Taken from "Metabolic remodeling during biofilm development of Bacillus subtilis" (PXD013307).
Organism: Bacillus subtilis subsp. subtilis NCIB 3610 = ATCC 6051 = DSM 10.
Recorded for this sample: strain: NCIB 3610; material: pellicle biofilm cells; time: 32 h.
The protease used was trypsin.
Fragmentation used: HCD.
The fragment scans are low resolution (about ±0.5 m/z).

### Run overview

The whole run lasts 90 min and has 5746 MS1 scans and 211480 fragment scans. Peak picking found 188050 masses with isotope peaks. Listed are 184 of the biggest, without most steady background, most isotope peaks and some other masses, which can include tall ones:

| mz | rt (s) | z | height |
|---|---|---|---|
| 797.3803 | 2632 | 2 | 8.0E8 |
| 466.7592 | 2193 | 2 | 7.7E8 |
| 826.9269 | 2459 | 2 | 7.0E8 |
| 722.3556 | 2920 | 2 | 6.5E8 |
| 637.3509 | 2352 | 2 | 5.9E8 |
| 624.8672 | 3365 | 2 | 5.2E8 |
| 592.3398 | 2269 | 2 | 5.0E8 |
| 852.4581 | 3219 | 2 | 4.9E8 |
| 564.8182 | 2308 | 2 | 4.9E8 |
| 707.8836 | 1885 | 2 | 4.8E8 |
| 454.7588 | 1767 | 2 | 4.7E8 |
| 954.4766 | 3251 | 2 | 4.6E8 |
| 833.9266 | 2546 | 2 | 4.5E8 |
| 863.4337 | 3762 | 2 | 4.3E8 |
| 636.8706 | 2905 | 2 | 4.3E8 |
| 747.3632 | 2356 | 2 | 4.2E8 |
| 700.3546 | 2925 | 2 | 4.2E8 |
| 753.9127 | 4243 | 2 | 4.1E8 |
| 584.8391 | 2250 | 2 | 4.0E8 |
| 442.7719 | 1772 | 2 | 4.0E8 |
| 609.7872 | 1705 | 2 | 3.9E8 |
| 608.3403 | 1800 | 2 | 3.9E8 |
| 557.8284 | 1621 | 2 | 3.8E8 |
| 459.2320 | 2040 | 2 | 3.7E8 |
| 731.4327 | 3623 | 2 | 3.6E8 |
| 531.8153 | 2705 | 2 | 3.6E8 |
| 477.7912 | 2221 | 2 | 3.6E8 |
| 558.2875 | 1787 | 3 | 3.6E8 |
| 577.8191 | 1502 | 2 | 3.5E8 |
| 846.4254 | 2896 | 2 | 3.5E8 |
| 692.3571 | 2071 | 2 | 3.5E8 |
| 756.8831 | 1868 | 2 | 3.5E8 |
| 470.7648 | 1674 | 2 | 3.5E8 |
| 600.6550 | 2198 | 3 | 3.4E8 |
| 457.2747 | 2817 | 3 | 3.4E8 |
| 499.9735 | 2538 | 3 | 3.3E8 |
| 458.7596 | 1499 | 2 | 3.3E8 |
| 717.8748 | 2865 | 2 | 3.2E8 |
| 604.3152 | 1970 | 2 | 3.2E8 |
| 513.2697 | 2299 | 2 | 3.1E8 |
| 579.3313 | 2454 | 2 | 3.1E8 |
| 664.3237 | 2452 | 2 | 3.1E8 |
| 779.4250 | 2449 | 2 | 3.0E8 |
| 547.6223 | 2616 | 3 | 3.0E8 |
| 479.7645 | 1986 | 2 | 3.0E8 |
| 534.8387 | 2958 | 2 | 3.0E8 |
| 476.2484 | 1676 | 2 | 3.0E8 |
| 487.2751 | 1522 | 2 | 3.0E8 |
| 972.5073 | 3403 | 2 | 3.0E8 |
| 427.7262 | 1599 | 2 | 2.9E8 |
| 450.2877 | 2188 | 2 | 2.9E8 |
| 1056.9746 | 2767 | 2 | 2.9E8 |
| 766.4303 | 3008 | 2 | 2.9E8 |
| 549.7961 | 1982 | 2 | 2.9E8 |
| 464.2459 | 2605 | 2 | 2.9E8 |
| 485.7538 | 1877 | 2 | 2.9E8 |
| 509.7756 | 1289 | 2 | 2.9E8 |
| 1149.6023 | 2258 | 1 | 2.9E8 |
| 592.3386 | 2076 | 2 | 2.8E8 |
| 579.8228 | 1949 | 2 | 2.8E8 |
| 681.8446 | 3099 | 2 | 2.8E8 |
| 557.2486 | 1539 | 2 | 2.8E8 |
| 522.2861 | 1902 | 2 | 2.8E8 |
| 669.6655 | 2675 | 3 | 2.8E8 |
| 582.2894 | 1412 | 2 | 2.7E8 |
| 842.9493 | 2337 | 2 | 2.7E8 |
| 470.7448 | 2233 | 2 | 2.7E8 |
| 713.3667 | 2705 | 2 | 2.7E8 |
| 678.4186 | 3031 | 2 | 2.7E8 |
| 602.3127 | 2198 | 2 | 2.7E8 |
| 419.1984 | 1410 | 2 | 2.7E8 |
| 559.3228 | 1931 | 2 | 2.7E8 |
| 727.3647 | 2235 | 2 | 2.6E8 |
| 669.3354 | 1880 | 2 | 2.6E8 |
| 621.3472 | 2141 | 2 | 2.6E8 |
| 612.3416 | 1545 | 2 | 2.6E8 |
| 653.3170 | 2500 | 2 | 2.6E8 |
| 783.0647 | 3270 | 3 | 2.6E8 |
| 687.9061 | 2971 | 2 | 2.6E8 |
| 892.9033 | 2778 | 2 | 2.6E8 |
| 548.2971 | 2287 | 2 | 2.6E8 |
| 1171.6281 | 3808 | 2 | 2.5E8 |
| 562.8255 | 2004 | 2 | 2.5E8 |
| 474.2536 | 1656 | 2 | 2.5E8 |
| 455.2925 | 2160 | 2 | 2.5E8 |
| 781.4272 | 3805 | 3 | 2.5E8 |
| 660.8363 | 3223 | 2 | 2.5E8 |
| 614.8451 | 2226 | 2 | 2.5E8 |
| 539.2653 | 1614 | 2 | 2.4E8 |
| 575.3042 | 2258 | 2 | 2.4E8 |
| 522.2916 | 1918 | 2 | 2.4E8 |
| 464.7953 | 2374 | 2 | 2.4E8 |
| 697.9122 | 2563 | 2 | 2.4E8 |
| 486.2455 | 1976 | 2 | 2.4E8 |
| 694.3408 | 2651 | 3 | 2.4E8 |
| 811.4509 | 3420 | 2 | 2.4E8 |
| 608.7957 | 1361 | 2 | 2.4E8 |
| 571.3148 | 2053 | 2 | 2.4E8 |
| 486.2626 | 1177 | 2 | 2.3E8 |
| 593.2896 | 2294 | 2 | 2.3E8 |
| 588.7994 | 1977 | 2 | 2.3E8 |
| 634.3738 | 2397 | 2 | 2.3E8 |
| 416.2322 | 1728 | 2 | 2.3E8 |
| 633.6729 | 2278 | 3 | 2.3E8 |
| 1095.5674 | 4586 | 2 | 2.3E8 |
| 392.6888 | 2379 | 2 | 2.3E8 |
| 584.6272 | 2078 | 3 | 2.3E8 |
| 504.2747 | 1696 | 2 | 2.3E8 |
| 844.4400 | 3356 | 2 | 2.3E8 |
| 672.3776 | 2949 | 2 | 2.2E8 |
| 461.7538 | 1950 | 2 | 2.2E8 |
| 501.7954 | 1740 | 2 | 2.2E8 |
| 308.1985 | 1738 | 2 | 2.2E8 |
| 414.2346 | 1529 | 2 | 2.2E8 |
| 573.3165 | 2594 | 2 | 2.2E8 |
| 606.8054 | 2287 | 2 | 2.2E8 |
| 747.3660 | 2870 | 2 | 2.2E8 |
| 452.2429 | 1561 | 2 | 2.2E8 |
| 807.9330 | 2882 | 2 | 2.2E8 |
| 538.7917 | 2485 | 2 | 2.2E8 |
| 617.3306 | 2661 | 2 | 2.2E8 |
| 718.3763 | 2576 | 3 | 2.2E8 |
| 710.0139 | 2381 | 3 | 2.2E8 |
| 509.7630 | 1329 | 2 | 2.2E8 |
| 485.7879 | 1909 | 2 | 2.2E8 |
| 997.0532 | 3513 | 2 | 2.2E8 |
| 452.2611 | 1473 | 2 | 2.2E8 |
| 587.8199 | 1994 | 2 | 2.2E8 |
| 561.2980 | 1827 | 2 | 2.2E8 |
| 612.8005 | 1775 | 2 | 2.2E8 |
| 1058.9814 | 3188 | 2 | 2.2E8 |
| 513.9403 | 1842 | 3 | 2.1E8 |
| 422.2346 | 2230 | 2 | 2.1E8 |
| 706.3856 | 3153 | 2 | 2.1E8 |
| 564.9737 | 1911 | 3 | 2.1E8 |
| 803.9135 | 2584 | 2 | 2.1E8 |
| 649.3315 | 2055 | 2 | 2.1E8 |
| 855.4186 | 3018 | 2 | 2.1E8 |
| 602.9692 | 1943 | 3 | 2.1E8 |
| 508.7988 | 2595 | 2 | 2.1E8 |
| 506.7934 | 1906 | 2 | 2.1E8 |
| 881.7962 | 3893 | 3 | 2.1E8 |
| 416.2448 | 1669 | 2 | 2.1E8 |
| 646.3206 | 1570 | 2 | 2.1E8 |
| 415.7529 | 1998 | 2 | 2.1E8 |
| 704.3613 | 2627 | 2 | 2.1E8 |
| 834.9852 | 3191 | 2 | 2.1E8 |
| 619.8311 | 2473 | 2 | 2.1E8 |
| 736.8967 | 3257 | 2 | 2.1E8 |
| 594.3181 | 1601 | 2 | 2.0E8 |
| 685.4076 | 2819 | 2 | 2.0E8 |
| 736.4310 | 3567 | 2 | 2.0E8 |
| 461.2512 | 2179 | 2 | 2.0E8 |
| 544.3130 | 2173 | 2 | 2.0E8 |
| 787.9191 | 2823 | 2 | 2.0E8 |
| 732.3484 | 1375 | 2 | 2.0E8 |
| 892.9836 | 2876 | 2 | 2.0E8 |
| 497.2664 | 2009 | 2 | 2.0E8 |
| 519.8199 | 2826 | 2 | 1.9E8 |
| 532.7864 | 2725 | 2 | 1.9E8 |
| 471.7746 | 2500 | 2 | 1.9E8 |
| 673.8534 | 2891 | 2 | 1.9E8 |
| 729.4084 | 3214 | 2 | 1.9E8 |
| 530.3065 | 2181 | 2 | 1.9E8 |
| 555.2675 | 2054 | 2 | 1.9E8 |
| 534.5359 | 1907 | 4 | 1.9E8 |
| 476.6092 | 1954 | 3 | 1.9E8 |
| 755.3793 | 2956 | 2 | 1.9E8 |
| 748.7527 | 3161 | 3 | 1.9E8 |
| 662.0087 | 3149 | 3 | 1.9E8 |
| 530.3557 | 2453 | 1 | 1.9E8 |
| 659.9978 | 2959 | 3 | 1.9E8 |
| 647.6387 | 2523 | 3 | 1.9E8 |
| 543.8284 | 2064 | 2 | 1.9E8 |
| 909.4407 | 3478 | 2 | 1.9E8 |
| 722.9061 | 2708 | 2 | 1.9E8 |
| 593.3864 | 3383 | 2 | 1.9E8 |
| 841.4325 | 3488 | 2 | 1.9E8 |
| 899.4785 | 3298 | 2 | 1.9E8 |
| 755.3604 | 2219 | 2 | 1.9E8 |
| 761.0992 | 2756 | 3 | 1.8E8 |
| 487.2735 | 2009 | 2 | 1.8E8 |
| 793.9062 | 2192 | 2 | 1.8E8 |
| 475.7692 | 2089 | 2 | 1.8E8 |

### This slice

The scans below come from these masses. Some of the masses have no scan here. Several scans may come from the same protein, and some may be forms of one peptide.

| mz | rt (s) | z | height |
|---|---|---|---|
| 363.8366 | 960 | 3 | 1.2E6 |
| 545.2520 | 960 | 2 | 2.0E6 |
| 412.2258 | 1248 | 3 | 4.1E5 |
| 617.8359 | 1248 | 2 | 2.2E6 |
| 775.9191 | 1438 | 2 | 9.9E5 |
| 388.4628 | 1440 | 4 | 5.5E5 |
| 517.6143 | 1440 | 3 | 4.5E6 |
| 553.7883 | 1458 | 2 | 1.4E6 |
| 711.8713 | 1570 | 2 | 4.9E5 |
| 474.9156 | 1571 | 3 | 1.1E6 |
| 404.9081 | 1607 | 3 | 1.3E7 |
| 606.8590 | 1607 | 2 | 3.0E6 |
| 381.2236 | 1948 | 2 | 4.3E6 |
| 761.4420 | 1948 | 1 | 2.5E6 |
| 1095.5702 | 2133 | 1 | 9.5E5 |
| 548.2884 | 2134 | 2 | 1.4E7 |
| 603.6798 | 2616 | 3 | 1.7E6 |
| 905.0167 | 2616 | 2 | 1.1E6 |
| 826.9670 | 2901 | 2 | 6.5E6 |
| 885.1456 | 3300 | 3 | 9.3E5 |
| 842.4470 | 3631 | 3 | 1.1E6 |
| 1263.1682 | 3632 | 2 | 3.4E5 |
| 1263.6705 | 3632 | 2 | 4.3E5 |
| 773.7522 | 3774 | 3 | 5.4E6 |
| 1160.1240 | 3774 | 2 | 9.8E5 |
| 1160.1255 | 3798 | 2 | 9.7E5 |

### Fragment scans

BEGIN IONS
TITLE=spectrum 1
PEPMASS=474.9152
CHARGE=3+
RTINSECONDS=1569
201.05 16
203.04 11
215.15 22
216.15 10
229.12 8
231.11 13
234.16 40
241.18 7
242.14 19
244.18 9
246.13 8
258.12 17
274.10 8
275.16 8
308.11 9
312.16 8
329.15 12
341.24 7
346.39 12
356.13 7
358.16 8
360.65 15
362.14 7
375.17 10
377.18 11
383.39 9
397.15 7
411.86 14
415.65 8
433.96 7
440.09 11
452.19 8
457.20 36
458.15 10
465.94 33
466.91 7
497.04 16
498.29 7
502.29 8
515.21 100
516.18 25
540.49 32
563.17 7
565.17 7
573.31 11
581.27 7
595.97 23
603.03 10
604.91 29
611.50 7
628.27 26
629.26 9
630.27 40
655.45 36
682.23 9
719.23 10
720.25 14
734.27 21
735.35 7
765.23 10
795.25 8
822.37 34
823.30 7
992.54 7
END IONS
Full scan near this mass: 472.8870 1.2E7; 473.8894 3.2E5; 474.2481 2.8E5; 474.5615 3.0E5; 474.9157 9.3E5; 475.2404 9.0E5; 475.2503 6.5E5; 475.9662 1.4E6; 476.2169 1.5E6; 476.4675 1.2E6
ID: ITESGIGHIPQDR (99%)
Source protein: Guanosine import ATP-binding protein NupO (nupO, O05253)
Fragment annotation:
b2: 215.15
y4++: 258.12
y10+++: 360.65
y6++: 383.39
y7++: 411.86
y9++: 497.04
y4: 515.21
y4 isotope: 516.18
y10++: 540.49
y11++: 604.91
y5: 628.27
y5 isotope: 629.26
y12++: 655.45
y6: 765.23
b8: 795.25
y7: 822.37
y7 isotope: 823.30
y9: 992.54

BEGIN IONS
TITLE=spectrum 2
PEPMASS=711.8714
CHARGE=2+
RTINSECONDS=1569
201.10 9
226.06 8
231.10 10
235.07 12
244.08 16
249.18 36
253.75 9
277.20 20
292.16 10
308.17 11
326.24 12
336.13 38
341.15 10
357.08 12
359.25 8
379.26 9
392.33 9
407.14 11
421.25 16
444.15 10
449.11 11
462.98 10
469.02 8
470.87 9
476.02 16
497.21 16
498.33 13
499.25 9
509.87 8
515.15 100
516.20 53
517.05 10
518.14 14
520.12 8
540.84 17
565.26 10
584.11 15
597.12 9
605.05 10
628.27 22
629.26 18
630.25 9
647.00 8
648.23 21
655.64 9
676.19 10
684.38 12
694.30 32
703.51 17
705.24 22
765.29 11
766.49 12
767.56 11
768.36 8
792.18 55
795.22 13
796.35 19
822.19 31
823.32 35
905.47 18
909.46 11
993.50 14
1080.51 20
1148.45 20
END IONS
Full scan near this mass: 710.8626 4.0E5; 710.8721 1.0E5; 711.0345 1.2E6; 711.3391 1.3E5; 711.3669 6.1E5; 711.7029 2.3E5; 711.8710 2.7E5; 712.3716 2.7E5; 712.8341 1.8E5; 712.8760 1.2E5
The same neutral mass as scan 1, in a different charge state and at about the same time. Shared peaks include scan 1's b8, y4, y5, y6 and y7.
ID: ITESGIGHIPQDR (99%)
Source protein: Guanosine import ATP-binding protein NupO (nupO, O05253)
Fragment annotation:
b3-H2O: 326.24
y4-H2O or y9++: 497.21
y4: 515.15
y5: 628.27
y6: 765.29
b8: 795.22
y7: 822.19

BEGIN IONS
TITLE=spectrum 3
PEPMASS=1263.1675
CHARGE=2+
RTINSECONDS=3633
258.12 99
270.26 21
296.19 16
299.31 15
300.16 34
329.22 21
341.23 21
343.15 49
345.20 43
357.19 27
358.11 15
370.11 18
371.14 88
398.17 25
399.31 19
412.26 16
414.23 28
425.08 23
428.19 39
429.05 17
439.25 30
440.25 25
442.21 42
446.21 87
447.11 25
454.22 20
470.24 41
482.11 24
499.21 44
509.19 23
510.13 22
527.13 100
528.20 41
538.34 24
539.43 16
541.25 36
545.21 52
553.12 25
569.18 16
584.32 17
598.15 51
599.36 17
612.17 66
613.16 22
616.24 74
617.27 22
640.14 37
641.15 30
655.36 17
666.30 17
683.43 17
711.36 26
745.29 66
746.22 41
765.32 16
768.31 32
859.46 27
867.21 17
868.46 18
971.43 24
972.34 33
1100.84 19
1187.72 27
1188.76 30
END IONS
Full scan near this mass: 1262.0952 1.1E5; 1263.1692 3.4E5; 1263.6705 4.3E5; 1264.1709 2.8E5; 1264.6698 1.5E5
ID: AGEIVGIAGVDGNGQSELIEAVTGLR (99%)
Source protein: Guanosine import ATP-binding protein NupO (nupO, O05253)
Fragment annotation:
b3: 258.12
y3: 345.20
b4: 371.14
y4: 446.21
y4 isotope: 447.11
b5: 470.24
a6: 499.21
b6-H2O: 509.19
b6: 527.13
b6 isotope: 528.20
y5: 545.21
y6: 616.24
y6 isotope: 617.27
b7: 640.14
b8: 711.36
y7: 745.29
y7 isotope: 746.22
b9: 768.31
y9: 971.43

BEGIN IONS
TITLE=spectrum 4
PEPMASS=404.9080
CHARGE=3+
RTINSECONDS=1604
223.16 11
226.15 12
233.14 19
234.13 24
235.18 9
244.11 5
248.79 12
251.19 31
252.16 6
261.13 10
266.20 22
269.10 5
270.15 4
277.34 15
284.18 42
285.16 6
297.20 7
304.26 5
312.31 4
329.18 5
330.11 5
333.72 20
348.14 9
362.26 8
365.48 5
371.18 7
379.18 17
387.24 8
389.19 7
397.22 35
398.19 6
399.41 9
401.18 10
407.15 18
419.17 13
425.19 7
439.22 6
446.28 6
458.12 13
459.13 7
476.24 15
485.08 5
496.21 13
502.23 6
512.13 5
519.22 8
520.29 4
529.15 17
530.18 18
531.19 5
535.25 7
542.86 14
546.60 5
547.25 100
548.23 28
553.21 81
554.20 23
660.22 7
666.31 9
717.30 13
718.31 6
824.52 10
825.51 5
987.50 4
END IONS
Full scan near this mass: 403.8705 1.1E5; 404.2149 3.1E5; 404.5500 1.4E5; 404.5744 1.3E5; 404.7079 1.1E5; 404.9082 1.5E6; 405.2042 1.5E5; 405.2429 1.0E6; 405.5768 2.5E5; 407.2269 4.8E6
ID: KPYSALGVLHK (99%)
Source protein: Guanosine import ATP-binding protein NupO (nupO, O05253)
Fragment annotation:
y6+++: 223.16
b2: 226.15
y4++: 248.79
y5++: 277.34
y2: 284.18
y6++: 333.72
b3-H2O: 371.18
y3-H2O: 379.18
b3: 389.19
y3: 397.22
y3 isotope: 398.19
b4-H2O: 458.12
b4: 476.24
y4: 496.21
b5-NH3: 530.18
b5-NH3 isotope: 531.19
y10++: 542.86
b5: 547.25
b5 isotope: 548.23
y5: 553.21
y5 isotope: 554.20
b6: 660.22
y6: 666.31
b7: 717.30
b7 isotope: 718.31
y8: 824.52
y8 isotope: 825.51
y9: 987.50

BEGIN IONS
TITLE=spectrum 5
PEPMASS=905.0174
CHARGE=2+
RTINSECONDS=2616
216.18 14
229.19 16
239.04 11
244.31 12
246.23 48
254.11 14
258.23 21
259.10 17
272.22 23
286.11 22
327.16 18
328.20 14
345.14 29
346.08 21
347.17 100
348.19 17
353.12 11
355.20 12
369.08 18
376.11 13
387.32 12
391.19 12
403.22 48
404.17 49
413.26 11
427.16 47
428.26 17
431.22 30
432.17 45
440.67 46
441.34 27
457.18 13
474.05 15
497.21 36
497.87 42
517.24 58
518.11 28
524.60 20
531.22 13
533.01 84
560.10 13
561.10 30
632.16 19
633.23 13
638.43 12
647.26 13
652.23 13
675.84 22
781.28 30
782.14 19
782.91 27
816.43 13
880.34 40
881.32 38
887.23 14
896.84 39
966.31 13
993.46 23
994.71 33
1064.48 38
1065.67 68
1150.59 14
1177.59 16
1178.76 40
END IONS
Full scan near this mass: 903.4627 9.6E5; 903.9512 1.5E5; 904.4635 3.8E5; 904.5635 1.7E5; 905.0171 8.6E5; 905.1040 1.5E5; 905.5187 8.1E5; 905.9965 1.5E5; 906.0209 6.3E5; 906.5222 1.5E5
ID: RAAQPGAEVLAIDGITVK (99%)
Source protein: Guanosine import ATP-binding protein NupO (nupO, O05253)
Fragment annotation:
y2: 246.23
y3: 347.17
b4: 427.16
b4 isotope: 428.26
b9++: 440.67
b10++: 497.21
y5: 517.24
b11++: 533.01
y6: 632.16
b7: 652.23
b8: 781.28
b8 isotope: 782.14
y8: 816.43
b9: 880.34
b10: 993.46
b11: 1064.48
b12: 1177.59

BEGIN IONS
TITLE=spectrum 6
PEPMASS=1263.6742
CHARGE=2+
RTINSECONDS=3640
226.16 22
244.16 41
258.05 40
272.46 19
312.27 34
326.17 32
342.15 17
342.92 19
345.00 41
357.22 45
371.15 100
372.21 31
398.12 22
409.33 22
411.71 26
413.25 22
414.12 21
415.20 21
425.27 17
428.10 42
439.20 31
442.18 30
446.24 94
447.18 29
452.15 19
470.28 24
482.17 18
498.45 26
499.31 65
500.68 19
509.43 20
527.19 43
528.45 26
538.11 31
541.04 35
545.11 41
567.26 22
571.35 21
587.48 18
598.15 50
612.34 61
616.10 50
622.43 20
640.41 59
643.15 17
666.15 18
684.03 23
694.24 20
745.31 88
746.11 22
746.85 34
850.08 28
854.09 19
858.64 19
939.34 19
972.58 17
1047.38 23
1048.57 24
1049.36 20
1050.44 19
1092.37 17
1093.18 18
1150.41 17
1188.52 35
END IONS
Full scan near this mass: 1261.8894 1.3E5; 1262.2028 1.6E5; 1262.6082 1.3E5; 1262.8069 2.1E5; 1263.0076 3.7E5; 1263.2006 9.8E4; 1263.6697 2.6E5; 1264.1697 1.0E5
ID: AGEIVGIAGVDGNGQSELIEAVTGLR picked at isotope +1 (85%)
Source protein: Guanosine import ATP-binding protein NupO (nupO, O05253)
Fragment annotation:
b3: 258.05
y3: 345.00
b4: 371.15
b4 isotope: 372.21
a5: 442.18
y4: 446.24
y4 isotope: 447.18
b5-H2O: 452.15
b5: 470.28
b6: 527.19
y5: 545.11
y6: 616.10
b7-H2O: 622.43
b7: 640.41
y7: 745.31
y7 isotope: 746.11
y8: 858.64

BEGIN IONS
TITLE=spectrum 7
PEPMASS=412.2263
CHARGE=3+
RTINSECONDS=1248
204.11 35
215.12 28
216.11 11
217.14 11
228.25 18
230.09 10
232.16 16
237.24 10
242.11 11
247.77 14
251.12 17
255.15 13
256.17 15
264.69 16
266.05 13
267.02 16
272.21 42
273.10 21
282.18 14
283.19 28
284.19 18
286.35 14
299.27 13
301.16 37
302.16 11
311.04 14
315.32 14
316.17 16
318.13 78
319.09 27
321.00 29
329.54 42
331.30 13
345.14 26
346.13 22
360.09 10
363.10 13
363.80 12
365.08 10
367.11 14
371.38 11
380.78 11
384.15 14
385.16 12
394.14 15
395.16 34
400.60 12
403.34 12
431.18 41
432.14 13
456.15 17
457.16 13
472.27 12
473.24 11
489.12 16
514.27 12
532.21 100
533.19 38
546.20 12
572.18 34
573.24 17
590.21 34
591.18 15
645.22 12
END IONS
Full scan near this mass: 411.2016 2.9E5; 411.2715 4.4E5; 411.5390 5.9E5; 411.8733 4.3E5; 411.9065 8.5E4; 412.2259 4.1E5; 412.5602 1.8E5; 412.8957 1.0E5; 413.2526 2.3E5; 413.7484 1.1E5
ID: KTDSGTITLNGK (99%)
Source protein: Guanosine import ATP-binding protein NupO (nupO, O05253)
Fragment annotation:
y2: 204.11
b2: 230.09
y3: 318.13
b3: 345.14
y4: 431.18
b5: 489.12
y5-H2O: 514.27
y5: 532.21
y5 isotope: 533.19
b6: 590.21
b6 isotope: 591.18

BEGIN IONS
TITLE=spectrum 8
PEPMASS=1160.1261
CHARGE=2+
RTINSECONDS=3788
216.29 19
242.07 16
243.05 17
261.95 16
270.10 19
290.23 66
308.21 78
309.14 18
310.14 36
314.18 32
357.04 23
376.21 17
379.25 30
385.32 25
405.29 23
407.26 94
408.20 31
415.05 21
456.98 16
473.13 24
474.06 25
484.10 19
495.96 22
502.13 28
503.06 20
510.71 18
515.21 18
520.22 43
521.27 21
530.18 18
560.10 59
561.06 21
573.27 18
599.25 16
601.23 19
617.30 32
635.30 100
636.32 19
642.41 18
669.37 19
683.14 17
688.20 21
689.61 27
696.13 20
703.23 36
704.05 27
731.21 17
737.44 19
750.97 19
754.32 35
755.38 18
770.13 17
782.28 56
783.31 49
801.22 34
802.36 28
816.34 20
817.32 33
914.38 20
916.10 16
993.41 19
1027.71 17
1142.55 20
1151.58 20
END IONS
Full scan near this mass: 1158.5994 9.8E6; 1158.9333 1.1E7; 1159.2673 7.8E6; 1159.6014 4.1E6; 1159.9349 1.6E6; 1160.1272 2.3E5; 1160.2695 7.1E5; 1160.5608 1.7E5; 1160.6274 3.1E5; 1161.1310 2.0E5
ID: HGLVLDFPIGENILLQSYYK (99%)
Source protein: Guanosine import ATP-binding protein NupO (nupO, O05253)
Fragment annotation:
b3: 308.21
y2: 310.14
a4: 379.25
b4: 407.26
b4 isotope: 408.20
y3: 473.13
b5-H2O: 502.13
b5: 520.22
y4: 560.10
y4 isotope: 561.06
b6-H2O: 617.30
b6: 635.30
b6 isotope: 636.32
y5: 688.20
b13++: 703.23
a7: 754.32
b7: 782.28
y6: 801.22
y7: 914.38
y8: 1027.71

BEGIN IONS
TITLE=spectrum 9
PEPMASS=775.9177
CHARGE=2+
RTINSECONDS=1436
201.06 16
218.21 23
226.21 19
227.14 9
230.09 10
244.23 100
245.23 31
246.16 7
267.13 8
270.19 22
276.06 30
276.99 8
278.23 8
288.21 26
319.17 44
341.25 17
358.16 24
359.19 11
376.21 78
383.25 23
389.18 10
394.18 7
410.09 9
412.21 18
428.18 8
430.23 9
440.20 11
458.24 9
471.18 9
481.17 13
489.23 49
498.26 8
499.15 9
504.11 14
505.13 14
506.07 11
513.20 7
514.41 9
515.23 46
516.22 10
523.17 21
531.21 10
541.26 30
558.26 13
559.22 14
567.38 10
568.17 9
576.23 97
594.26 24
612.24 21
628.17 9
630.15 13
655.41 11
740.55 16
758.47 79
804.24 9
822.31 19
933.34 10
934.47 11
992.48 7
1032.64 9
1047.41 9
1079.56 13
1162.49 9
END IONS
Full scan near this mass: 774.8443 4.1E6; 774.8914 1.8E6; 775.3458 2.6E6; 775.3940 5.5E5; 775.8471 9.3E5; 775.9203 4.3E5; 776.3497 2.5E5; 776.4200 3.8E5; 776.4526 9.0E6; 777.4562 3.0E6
Against scan 2, the neutral mass is about 128.09 Da heavier. Recurring here: that scan's y4, y5 and y7.
ID: KITESGIGHIPQDR (90%)
Source protein: Guanosine import ATP-binding protein NupO (nupO, O05253)
Fragment annotation:
b8++: 394.18
y4-NH3: 498.26
y4: 515.23
y4 isotope: 516.22
b5-H2O: 541.26
b5: 559.22
y5: 628.17
y12++: 655.41
y7: 822.31
y9: 992.48
y10: 1079.56

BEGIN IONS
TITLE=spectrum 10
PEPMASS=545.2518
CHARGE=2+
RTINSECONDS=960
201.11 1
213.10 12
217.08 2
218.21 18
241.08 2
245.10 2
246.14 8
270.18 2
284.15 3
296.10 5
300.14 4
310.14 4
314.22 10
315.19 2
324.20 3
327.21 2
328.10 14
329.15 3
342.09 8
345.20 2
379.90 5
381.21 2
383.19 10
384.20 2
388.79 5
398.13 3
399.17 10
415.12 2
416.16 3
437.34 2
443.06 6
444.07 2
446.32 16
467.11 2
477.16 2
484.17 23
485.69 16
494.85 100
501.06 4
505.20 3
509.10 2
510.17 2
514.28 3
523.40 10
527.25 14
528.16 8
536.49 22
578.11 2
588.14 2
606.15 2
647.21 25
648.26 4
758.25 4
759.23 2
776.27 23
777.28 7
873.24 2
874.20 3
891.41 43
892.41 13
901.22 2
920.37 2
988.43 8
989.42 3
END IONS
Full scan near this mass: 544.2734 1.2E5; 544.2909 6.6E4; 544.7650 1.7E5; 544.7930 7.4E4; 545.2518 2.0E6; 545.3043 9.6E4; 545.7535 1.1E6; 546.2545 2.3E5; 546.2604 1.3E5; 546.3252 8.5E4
ID: TPDEYTHAR (99%)
Source protein: Guanosine import ATP-binding protein NupO (nupO, O05253)
Fragment annotation:
y2: 246.14
b3-H2O: 296.10
b3: 314.22
y5++: 324.20
y3: 383.19
y3 isotope: 384.20
y6++: 388.79
b4: 443.06
b4 isotope: 444.07
y7++: 446.32
y4: 484.17
y8-H2O++: 485.69
y8++: 494.85
parent-H2O++: 536.49
y5: 647.21
y5 isotope: 648.26
y6-H2O: 758.25
y6: 776.27
y6 isotope: 777.28
y7: 891.41
y7 isotope: 892.41
y8: 988.43
y8 isotope: 989.42

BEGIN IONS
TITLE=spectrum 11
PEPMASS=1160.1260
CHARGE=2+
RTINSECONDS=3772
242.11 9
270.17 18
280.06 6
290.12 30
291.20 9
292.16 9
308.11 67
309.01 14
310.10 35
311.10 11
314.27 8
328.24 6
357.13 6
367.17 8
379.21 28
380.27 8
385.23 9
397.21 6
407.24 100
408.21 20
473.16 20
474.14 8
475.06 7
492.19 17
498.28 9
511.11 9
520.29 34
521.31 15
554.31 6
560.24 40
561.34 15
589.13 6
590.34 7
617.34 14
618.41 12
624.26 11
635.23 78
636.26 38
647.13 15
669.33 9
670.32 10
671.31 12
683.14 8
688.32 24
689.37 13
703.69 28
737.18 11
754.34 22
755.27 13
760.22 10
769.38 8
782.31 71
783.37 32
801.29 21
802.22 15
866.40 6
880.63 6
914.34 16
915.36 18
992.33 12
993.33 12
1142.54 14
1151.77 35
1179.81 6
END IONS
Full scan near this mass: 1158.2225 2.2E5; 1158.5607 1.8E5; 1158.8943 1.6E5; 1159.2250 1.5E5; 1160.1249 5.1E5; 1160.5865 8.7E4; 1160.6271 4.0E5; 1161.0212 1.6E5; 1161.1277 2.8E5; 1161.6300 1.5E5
Same precursor as scan 8 and at about the same time. Shared peaks include scan 8's b6, b7, y2, y3, y4, y5, y6 and y7.
ID: HGLVLDFPIGENILLQSYYK (99%)
Source protein: Guanosine import ATP-binding protein NupO (nupO, O05253)
Fragment annotation:
a3: 280.06
b3-H2O: 290.12
b3: 308.11
y2: 310.10
a4: 379.21
b4: 407.24
b4 isotope: 408.21
y3: 473.16
y3 isotope: 474.14
a5: 492.19
b5: 520.29
b5 isotope: 521.31
y4: 560.24
y4 isotope: 561.34
b6-H2O: 617.34
b6: 635.23
b6 isotope: 636.26
y5-NH3: 671.31
y5: 688.32
y5 isotope: 689.37
a7: 754.34
y13++: 769.38
b7: 782.31
b7 isotope: 783.37
y6: 801.29
b16++: 880.63
y7: 914.34

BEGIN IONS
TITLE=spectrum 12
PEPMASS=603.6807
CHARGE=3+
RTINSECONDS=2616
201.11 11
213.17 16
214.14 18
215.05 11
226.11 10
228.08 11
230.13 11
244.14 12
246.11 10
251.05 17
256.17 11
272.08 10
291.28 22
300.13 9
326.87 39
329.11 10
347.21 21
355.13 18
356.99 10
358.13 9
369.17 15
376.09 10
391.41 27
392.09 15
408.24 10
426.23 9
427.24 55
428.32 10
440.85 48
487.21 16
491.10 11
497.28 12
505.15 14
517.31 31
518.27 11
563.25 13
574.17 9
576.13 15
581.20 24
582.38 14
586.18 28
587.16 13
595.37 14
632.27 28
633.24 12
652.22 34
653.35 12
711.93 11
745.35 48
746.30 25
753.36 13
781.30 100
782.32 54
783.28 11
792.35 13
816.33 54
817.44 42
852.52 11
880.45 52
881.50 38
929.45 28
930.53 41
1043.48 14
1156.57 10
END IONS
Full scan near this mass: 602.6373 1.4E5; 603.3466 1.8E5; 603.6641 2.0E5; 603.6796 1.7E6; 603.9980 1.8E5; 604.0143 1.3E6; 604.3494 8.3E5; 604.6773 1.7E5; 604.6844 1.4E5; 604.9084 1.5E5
The same neutral mass as scan 5, at another charge and at about the same time. Recurring here: that scan's b9, b9++, b10++, y2, y3, y5, y6 and y8.
ID: RAAQPGAEVLAIDGITVK (99%)
Source protein: Guanosine import ATP-binding protein NupO (nupO, O05253)
Fragment annotation:
b4++: 214.14
b2: 228.08
y2: 246.11
b6++: 291.28
b7++: 326.87
y3-H2O: 329.11
y3: 347.21
b8++: 391.41
b4: 427.24
b4 isotope: 428.32
b9++: 440.85
b10++: 497.28
y5: 517.31
y5 isotope: 518.27
b6-H2O: 563.25
b6: 581.20
y6: 632.27
y6 isotope: 633.24
b7: 652.22
b7 isotope: 653.35
y7: 745.35
y7 isotope: 746.30
a8: 753.36
b8: 781.30
y8: 816.33
b9: 880.45
y9: 929.45

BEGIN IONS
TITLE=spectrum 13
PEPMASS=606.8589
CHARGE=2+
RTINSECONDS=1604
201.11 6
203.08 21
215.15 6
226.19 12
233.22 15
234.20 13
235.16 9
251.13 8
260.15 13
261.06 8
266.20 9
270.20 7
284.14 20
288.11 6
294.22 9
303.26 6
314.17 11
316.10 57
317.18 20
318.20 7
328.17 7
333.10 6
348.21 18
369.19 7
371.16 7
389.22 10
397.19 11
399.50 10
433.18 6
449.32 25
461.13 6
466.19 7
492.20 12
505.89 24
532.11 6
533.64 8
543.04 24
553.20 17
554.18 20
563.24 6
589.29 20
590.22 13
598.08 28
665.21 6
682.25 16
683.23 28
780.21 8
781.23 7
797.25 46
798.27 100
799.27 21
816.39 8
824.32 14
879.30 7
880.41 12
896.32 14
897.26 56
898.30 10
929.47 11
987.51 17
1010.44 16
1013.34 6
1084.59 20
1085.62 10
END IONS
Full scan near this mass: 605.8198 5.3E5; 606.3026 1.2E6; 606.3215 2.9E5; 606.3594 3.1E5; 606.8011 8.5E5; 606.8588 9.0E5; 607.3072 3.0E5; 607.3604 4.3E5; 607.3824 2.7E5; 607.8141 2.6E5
The same neutral mass as scan 4, at another charge and at about the same time. The peaks in common include that scan's b2, b3, y2, y3, y5, y8, y9 and y10++.
ID: KPYSALGVLHK (99%)
Source protein: Guanosine import ATP-binding protein NupO (nupO, O05253)
Fragment annotation:
b2: 226.19
y2-H2O: 266.20
y2: 284.14
y7++: 369.19
b3-H2O: 371.16
b3: 389.22
y3: 397.19
y10++: 543.04
y5: 553.20
parent-H2O++: 598.08
b8: 816.39
y8: 824.32
b9: 929.47
y9: 987.51
y10: 1084.59
y10 isotope: 1085.62

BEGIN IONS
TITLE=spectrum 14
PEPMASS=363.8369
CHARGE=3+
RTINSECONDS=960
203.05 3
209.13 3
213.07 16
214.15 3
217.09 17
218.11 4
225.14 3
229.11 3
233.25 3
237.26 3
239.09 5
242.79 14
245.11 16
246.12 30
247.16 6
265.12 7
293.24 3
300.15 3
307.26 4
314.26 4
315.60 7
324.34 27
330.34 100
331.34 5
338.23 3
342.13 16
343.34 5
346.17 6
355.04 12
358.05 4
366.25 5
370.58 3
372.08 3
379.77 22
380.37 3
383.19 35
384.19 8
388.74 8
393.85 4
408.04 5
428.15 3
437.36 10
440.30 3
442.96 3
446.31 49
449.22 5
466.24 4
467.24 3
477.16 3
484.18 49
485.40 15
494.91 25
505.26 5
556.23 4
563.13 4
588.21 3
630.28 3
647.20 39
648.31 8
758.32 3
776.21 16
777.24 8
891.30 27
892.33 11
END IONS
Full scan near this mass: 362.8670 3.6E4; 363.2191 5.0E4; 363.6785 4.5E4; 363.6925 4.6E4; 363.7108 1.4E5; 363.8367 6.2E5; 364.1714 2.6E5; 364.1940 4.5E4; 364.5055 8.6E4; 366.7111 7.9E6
Same neutral mass as scan 10, in a different charge state and at about the same time. The peaks in common include that scan's y4, y5, y5++, y6, y6++, y7, y7++ and y8++.
ID: TPDEYTHAR (99%)
Source protein: Guanosine import ATP-binding protein NupO (nupO, O05253)
Fragment annotation:
b4-H2O++: 213.07
y4++: 242.79
y2: 246.12
y5++: 324.34
y8+++: 330.34
y6-H2O++: 379.77
y3: 383.19
y3 isotope: 384.19
y6++: 388.74
y7-H2O++: 437.36
y7++: 446.31
y4: 484.18
y8++: 494.91
y5: 647.20
y5 isotope: 648.31
y6: 776.21
y6 isotope: 777.24
y7: 891.30
y7 isotope: 892.33

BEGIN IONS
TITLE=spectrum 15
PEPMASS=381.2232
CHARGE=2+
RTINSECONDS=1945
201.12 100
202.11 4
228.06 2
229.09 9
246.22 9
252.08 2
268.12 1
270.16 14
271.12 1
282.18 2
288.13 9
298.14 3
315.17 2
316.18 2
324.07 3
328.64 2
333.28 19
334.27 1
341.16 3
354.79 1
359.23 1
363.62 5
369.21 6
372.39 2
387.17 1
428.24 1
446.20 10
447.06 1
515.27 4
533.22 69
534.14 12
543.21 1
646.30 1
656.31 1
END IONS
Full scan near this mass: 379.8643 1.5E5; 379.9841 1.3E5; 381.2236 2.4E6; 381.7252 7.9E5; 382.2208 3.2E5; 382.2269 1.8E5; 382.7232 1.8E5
ID: DLSLSVK (99%)
Source protein: Guanosine import ATP-binding protein NupO (nupO, O05253)
Fragment annotation:
a2: 201.12
b2: 229.09
y2: 246.22
a3: 288.13
b3-H2O: 298.14
y6++: 324.07
y3: 333.28
y4: 446.20
y4 isotope: 447.06
y5-H2O: 515.27
y5: 533.22
y5 isotope: 534.14

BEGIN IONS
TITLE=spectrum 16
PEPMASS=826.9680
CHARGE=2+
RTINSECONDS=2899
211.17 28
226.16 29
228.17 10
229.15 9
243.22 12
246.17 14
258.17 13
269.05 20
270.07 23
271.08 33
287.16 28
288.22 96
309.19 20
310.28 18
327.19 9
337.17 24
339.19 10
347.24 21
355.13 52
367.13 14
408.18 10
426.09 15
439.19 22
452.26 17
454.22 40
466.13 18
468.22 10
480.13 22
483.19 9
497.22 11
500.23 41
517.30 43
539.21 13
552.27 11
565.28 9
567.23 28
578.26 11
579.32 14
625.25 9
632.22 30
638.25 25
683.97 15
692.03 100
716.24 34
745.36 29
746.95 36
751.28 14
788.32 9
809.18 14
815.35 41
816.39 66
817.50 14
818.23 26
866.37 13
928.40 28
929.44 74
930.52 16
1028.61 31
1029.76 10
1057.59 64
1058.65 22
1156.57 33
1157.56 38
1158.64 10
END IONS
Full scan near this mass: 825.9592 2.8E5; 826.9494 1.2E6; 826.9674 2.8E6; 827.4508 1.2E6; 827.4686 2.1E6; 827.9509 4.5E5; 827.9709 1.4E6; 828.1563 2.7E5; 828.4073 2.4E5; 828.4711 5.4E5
Against scan 5, the neutral mass is about 156.10 Da lighter. The peaks in common include that scan's y2, y3, y5, y6 and y8. Shifted by that mass: that scan's b4 to 271.08 (b3 here), b8 to 625.25 (b7 here).
ID: AAQPGAEVLAIDGITVK (99%)
Source protein: Guanosine import ATP-binding protein NupO (nupO, O05253)
Fragment annotation:
y2-H2O: 228.17
y2: 246.17
b3: 271.08
y3: 347.24
b5-NH3: 408.18
a6: 468.22
y5-NH3: 500.23
y5: 517.30
y11++: 579.32
b7: 625.25
y6: 632.22
y14++: 692.03
y7: 745.36
y8: 816.39
y8 isotope: 817.50
y9: 929.44
y9 isotope: 930.52
y10: 1028.61
y10 isotope: 1029.76
y11: 1157.56
y11 isotope: 1158.64

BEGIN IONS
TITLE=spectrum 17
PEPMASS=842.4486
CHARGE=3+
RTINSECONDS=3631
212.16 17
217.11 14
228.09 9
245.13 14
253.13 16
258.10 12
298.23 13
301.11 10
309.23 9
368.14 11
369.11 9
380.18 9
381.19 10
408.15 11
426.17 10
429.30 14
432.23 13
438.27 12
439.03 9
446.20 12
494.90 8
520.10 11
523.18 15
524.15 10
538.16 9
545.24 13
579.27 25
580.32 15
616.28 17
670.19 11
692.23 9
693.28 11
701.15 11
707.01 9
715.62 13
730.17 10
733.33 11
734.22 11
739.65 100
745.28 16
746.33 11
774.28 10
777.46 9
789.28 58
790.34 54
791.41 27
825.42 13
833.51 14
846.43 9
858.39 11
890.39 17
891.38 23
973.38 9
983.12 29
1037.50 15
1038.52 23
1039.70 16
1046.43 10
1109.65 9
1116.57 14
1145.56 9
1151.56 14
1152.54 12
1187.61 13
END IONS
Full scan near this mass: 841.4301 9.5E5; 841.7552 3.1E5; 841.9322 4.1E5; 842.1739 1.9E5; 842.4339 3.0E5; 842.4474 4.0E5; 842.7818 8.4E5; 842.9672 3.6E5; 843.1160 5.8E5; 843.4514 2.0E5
The same neutral mass as scan 3, at another charge and at about the same time. Shared peaks include that scan's b3, y4, y5, y6 and y7.
ID: AGEIVGIAGVDGNGQSELIEAVTGLR (90%)
Source protein: Guanosine import ATP-binding protein NupO (nupO, O05253)
Fragment annotation:
b3: 258.10
y4: 446.20
y5: 545.24
y6: 616.28
b8-H2O: 693.28
y7: 745.28
y8: 858.39
y11: 1187.61

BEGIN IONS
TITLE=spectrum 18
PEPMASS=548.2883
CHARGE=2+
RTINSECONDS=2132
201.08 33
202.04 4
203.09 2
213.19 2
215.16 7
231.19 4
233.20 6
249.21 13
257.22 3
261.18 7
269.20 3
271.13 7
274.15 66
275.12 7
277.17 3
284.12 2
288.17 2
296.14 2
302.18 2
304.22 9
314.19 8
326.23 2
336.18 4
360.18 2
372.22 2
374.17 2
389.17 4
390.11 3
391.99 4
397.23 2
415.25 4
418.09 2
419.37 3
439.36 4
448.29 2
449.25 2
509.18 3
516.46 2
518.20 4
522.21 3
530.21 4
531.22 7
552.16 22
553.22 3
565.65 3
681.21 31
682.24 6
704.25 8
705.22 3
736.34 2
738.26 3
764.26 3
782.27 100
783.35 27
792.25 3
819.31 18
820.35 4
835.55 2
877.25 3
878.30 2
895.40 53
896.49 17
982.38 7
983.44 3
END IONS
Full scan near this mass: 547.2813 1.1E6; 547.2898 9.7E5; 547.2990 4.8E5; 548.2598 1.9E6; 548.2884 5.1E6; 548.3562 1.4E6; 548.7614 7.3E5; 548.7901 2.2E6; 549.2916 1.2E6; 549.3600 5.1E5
ID: SLITEYDVR (99%)
Source protein: Guanosine import ATP-binding protein NupO (nupO, O05253)
Fragment annotation:
b2: 201.08
y2-NH3: 257.22
y2: 274.15
b3-H2O: 296.14
b3: 314.19
y3-NH3: 372.22
y3: 389.17
b4-H2O: 397.23
b4: 415.25
y4: 552.16
y4 isotope: 553.22
y5: 681.21
y5 isotope: 682.24
y6-H2O: 764.26
y6: 782.27
y6 isotope: 783.35
y7: 895.40
y7 isotope: 896.49

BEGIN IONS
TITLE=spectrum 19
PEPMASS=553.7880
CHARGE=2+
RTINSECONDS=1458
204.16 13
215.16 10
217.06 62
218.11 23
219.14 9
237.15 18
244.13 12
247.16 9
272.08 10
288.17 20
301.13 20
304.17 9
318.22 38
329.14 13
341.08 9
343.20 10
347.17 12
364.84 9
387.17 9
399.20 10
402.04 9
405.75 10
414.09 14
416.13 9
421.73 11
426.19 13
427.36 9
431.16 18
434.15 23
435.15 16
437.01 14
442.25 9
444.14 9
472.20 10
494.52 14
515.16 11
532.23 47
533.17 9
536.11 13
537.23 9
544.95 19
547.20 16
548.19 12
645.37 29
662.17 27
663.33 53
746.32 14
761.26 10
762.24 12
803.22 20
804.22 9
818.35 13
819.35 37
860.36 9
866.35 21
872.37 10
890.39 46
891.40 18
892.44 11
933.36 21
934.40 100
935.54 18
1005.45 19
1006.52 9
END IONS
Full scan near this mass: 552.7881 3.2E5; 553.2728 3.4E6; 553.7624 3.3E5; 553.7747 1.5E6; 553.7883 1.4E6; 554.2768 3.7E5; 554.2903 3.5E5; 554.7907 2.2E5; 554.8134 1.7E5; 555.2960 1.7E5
Compared with scan 7, this peptide measures about 128.10 Da lighter. Shared peaks include scan 7's y2, y3, y4 and y5. Shifted by that mass: that scan's b3 to 217.06 (b2 here).
ID: TDSGTITLNGK (99%)
Source protein: Guanosine import ATP-binding protein NupO (nupO, O05253)
Fragment annotation:
y2: 204.16
b2: 217.06
y3-NH3: 301.13
b3: 304.17
y3: 318.22
y4: 431.16
b5-H2O: 444.14
y5: 532.23
y5 isotope: 533.17
parent-H2O++: 544.95
y6: 645.37
y7: 746.32
y9: 890.39
y9 isotope: 891.40
y10: 1005.45
y10 isotope: 1006.52

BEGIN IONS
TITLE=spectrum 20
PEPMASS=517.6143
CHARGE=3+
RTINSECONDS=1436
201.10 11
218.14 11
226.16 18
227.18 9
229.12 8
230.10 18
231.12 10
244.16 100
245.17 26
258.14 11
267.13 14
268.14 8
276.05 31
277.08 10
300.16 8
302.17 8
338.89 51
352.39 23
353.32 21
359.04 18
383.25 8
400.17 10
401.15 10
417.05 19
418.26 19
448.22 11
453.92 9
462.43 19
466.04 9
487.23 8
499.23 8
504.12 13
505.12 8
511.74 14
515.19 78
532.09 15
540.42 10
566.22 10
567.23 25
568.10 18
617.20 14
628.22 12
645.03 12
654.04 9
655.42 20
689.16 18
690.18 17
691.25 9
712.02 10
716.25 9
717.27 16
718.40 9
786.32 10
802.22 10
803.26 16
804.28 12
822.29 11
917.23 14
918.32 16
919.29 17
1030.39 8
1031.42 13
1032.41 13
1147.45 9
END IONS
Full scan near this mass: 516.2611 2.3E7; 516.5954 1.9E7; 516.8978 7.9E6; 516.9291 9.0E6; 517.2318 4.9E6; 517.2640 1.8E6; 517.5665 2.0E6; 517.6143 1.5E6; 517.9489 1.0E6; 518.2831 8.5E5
The same neutral mass as scan 9, in a different charge state and at about the same time. Recurring here: scan 9's y4, y5, y7 and y12++.
ID: KITESGIGHIPQDR (99%)
Source protein: Guanosine import ATP-binding protein NupO (nupO, O05253)
Fragment annotation:
y4++: 258.14
y6++: 383.25
y3-H2O: 400.17
y3: 418.26
b9++: 462.43
parent-H2O+++: 511.74
y4: 515.19
y10++: 540.42
b11++: 567.23
y5: 628.22
y12++: 655.42
b13++: 689.16
y13++: 712.02
b8: 786.32
y7: 822.29

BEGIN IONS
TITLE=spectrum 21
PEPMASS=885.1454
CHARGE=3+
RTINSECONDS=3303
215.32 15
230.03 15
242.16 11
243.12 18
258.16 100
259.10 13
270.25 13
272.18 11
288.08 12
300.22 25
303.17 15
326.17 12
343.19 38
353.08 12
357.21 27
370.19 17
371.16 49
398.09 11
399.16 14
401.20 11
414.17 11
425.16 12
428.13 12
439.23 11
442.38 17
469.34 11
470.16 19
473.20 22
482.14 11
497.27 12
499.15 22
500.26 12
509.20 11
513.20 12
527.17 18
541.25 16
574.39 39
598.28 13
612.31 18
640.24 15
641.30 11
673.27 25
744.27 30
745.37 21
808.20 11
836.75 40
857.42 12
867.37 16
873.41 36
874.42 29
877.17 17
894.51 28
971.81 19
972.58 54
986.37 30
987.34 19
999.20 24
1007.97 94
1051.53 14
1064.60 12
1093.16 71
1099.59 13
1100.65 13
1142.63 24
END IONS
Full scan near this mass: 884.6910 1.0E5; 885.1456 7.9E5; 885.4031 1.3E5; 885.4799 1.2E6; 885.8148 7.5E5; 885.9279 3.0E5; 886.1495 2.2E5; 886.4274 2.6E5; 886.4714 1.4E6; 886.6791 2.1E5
Relative to scan 17, this peptide measures about 128.09 Da heavier. Shared peaks include scan 17's b3. Moved by the same mass: that scan's y4 to 574.39 (y5 here), y5 to 673.27 (y6 here), y6 to 744.27 (y7 here), y7 to 873.41 (y8 here), y8 to 986.37 (y9 here).
ID: AGEIVGIAGVDGNGQSELIEAVTGLRK (99%)
Source protein: Guanosine import ATP-binding protein NupO (nupO, O05253)
Fragment annotation:
a3: 230.03
b3: 258.16
y2: 303.17
b4-H2O: 353.08
b4: 371.16
y3-H2O: 398.09
y3-NH3: 399.16
b5: 470.16
y4: 473.20
y13+++: 482.14
b6-H2O: 509.20
b6: 527.17
y5: 574.39
b7: 640.24
y6: 673.27
y7: 744.27
y15++: 808.20
y16++: 836.75
b10: 867.37
y8: 873.41
y19++: 971.81
y9: 986.37
y9 isotope: 987.34
y20++: 1007.97
y10: 1099.59

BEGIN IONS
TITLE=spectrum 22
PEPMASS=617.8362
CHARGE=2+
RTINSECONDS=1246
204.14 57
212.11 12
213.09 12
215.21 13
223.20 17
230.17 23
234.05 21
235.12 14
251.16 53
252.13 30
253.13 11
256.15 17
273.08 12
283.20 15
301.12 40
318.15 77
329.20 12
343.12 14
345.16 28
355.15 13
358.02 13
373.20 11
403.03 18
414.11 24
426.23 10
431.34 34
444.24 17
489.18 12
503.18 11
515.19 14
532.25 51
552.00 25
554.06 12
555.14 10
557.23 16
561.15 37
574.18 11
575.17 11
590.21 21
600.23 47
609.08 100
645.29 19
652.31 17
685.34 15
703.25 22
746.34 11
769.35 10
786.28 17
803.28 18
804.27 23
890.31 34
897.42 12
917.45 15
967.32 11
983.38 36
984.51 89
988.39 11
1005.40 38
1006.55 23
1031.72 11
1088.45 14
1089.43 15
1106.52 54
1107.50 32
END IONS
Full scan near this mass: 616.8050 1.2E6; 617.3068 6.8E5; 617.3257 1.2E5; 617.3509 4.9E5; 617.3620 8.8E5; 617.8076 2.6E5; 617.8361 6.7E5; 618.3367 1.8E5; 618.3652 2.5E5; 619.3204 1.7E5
The same neutral mass as scan 7, in a different charge state and at about the same time. The peaks in common include that scan's b2, b3, b5, b6, y2, y3, y4 and y5.
ID: KTDSGTITLNGK (99%)
Source protein: Guanosine import ATP-binding protein NupO (nupO, O05253)
Fragment annotation:
y2: 204.14
b2-H2O: 212.11
b2: 230.17
y3: 318.15
b3: 345.16
b4-H2O or y4-NH3: 414.11
y4: 431.34
b5: 489.18
y10++: 503.18
y5-NH3: 515.19
y5: 532.25
b6: 590.21
parent-H2O++: 609.08
y6: 645.29
b7-H2O: 685.34
b7: 703.25
y7: 746.34
b8-H2O or y8-NH3: 786.28
y8: 803.28
b8: 804.27
y9: 890.31
b9: 917.45
y10: 1005.40
y10 isotope: 1006.55
b11: 1088.45
y11: 1106.52
y11 isotope: 1107.50

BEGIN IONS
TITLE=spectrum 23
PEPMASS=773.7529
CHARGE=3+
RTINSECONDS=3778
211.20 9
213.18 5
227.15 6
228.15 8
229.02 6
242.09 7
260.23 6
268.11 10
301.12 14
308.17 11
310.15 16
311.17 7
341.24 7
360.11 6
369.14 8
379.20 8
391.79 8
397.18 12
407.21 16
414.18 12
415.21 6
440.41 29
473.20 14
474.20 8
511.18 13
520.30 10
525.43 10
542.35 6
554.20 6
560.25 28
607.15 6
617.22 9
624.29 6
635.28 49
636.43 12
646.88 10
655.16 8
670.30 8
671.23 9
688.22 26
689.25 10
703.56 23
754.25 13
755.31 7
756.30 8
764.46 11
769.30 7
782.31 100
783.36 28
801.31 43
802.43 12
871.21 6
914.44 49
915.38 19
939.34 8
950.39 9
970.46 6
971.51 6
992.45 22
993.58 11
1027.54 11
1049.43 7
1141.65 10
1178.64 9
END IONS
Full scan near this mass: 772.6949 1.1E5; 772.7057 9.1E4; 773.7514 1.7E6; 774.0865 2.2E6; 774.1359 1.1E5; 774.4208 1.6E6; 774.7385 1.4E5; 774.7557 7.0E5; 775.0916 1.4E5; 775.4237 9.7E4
Same neutral mass as scan 11, in a different charge state and at about the same time. Recurring here: that scan's b7, y2, y3, y4, y5, y6, y7 and y13++.
ID: HGLVLDFPIGENILLQSYYK (99%)
Source protein: Guanosine import ATP-binding protein NupO (nupO, O05253)
Fragment annotation:
b3: 308.17
y2: 310.15
a4: 379.20
b7++: 391.79
b4: 407.21
b8++: 440.41
y3: 473.20
b5: 520.30
b10++: 525.43
y4-H2O: 542.35
y4: 560.25
b6-H2O: 617.22
b6: 635.28
b6 isotope: 636.43
b12++: 646.88
y5-H2O: 670.30
y5-NH3: 671.23
y5: 688.22
y5 isotope: 689.25
b13++: 703.56
b7-H2O: 764.46
y13++: 769.30
b7: 782.31
y6: 801.31
y6 isotope: 802.43
y7: 914.44
y7 isotope: 915.38
b9: 992.45
b9 isotope: 993.58
y8: 1027.54
b10: 1049.43
y9: 1141.65
b11: 1178.64

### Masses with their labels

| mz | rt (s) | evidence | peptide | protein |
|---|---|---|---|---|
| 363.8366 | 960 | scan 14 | TPDEYTHAR | nupO |
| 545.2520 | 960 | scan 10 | TPDEYTHAR | nupO |
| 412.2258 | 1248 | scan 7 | KTDSGTITLNGK | nupO |
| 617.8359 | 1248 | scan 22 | KTDSGTITLNGK | nupO |
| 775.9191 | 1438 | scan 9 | KITESGIGHIPQDR | nupO |
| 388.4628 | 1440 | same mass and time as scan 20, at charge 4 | KITESGIGHIPQDR | nupO |
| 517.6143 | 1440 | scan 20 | KITESGIGHIPQDR | nupO |
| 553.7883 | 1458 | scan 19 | TDSGTITLNGK | nupO |
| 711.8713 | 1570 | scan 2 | ITESGIGHIPQDR | nupO |
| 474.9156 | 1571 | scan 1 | ITESGIGHIPQDR | nupO |
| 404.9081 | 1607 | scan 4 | KPYSALGVLHK | nupO |
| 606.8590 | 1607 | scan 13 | KPYSALGVLHK | nupO |
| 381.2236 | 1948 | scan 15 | DLSLSVK | nupO |
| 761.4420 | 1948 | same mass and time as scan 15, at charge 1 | DLSLSVK | nupO |
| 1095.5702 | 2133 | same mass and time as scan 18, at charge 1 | SLITEYDVR | nupO |
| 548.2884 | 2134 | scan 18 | SLITEYDVR | nupO |
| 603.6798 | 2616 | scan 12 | RAAQPGAEVLAIDGITVK | nupO |
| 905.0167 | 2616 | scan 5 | RAAQPGAEVLAIDGITVK | nupO |
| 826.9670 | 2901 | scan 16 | AAQPGAEVLAIDGITVK | nupO |
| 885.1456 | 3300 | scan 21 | AGEIVGIAGVDGNGQSELIEAVTGLRK | nupO |
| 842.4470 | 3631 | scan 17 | AGEIVGIAGVDGNGQSELIEAVTGLR | nupO |
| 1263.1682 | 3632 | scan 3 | AGEIVGIAGVDGNGQSELIEAVTGLR | nupO |
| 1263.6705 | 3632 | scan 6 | AGEIVGIAGVDGNGQSELIEAVTGLR picked at isotope +1 | nupO |
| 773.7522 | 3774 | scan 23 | HGLVLDFPIGENILLQSYYK | nupO |
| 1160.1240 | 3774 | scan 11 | HGLVLDFPIGENILLQSYYK | nupO |
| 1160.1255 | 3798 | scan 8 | HGLVLDFPIGENILLQSYYK | nupO |

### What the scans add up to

- Scans 1, 2, 3, 4, 5, 6, 7, 8, 9, 10, 11, 12, 13, 14, 15, 16, 17, 18, 19, 20, 21, 22 and 23: 13 peptides of Guanosine import ATP-binding protein NupO (nupO, O05253). These scans cover residues 248-265, 275-319, 328-341, 344-374 and 383-400 of its 510 residues.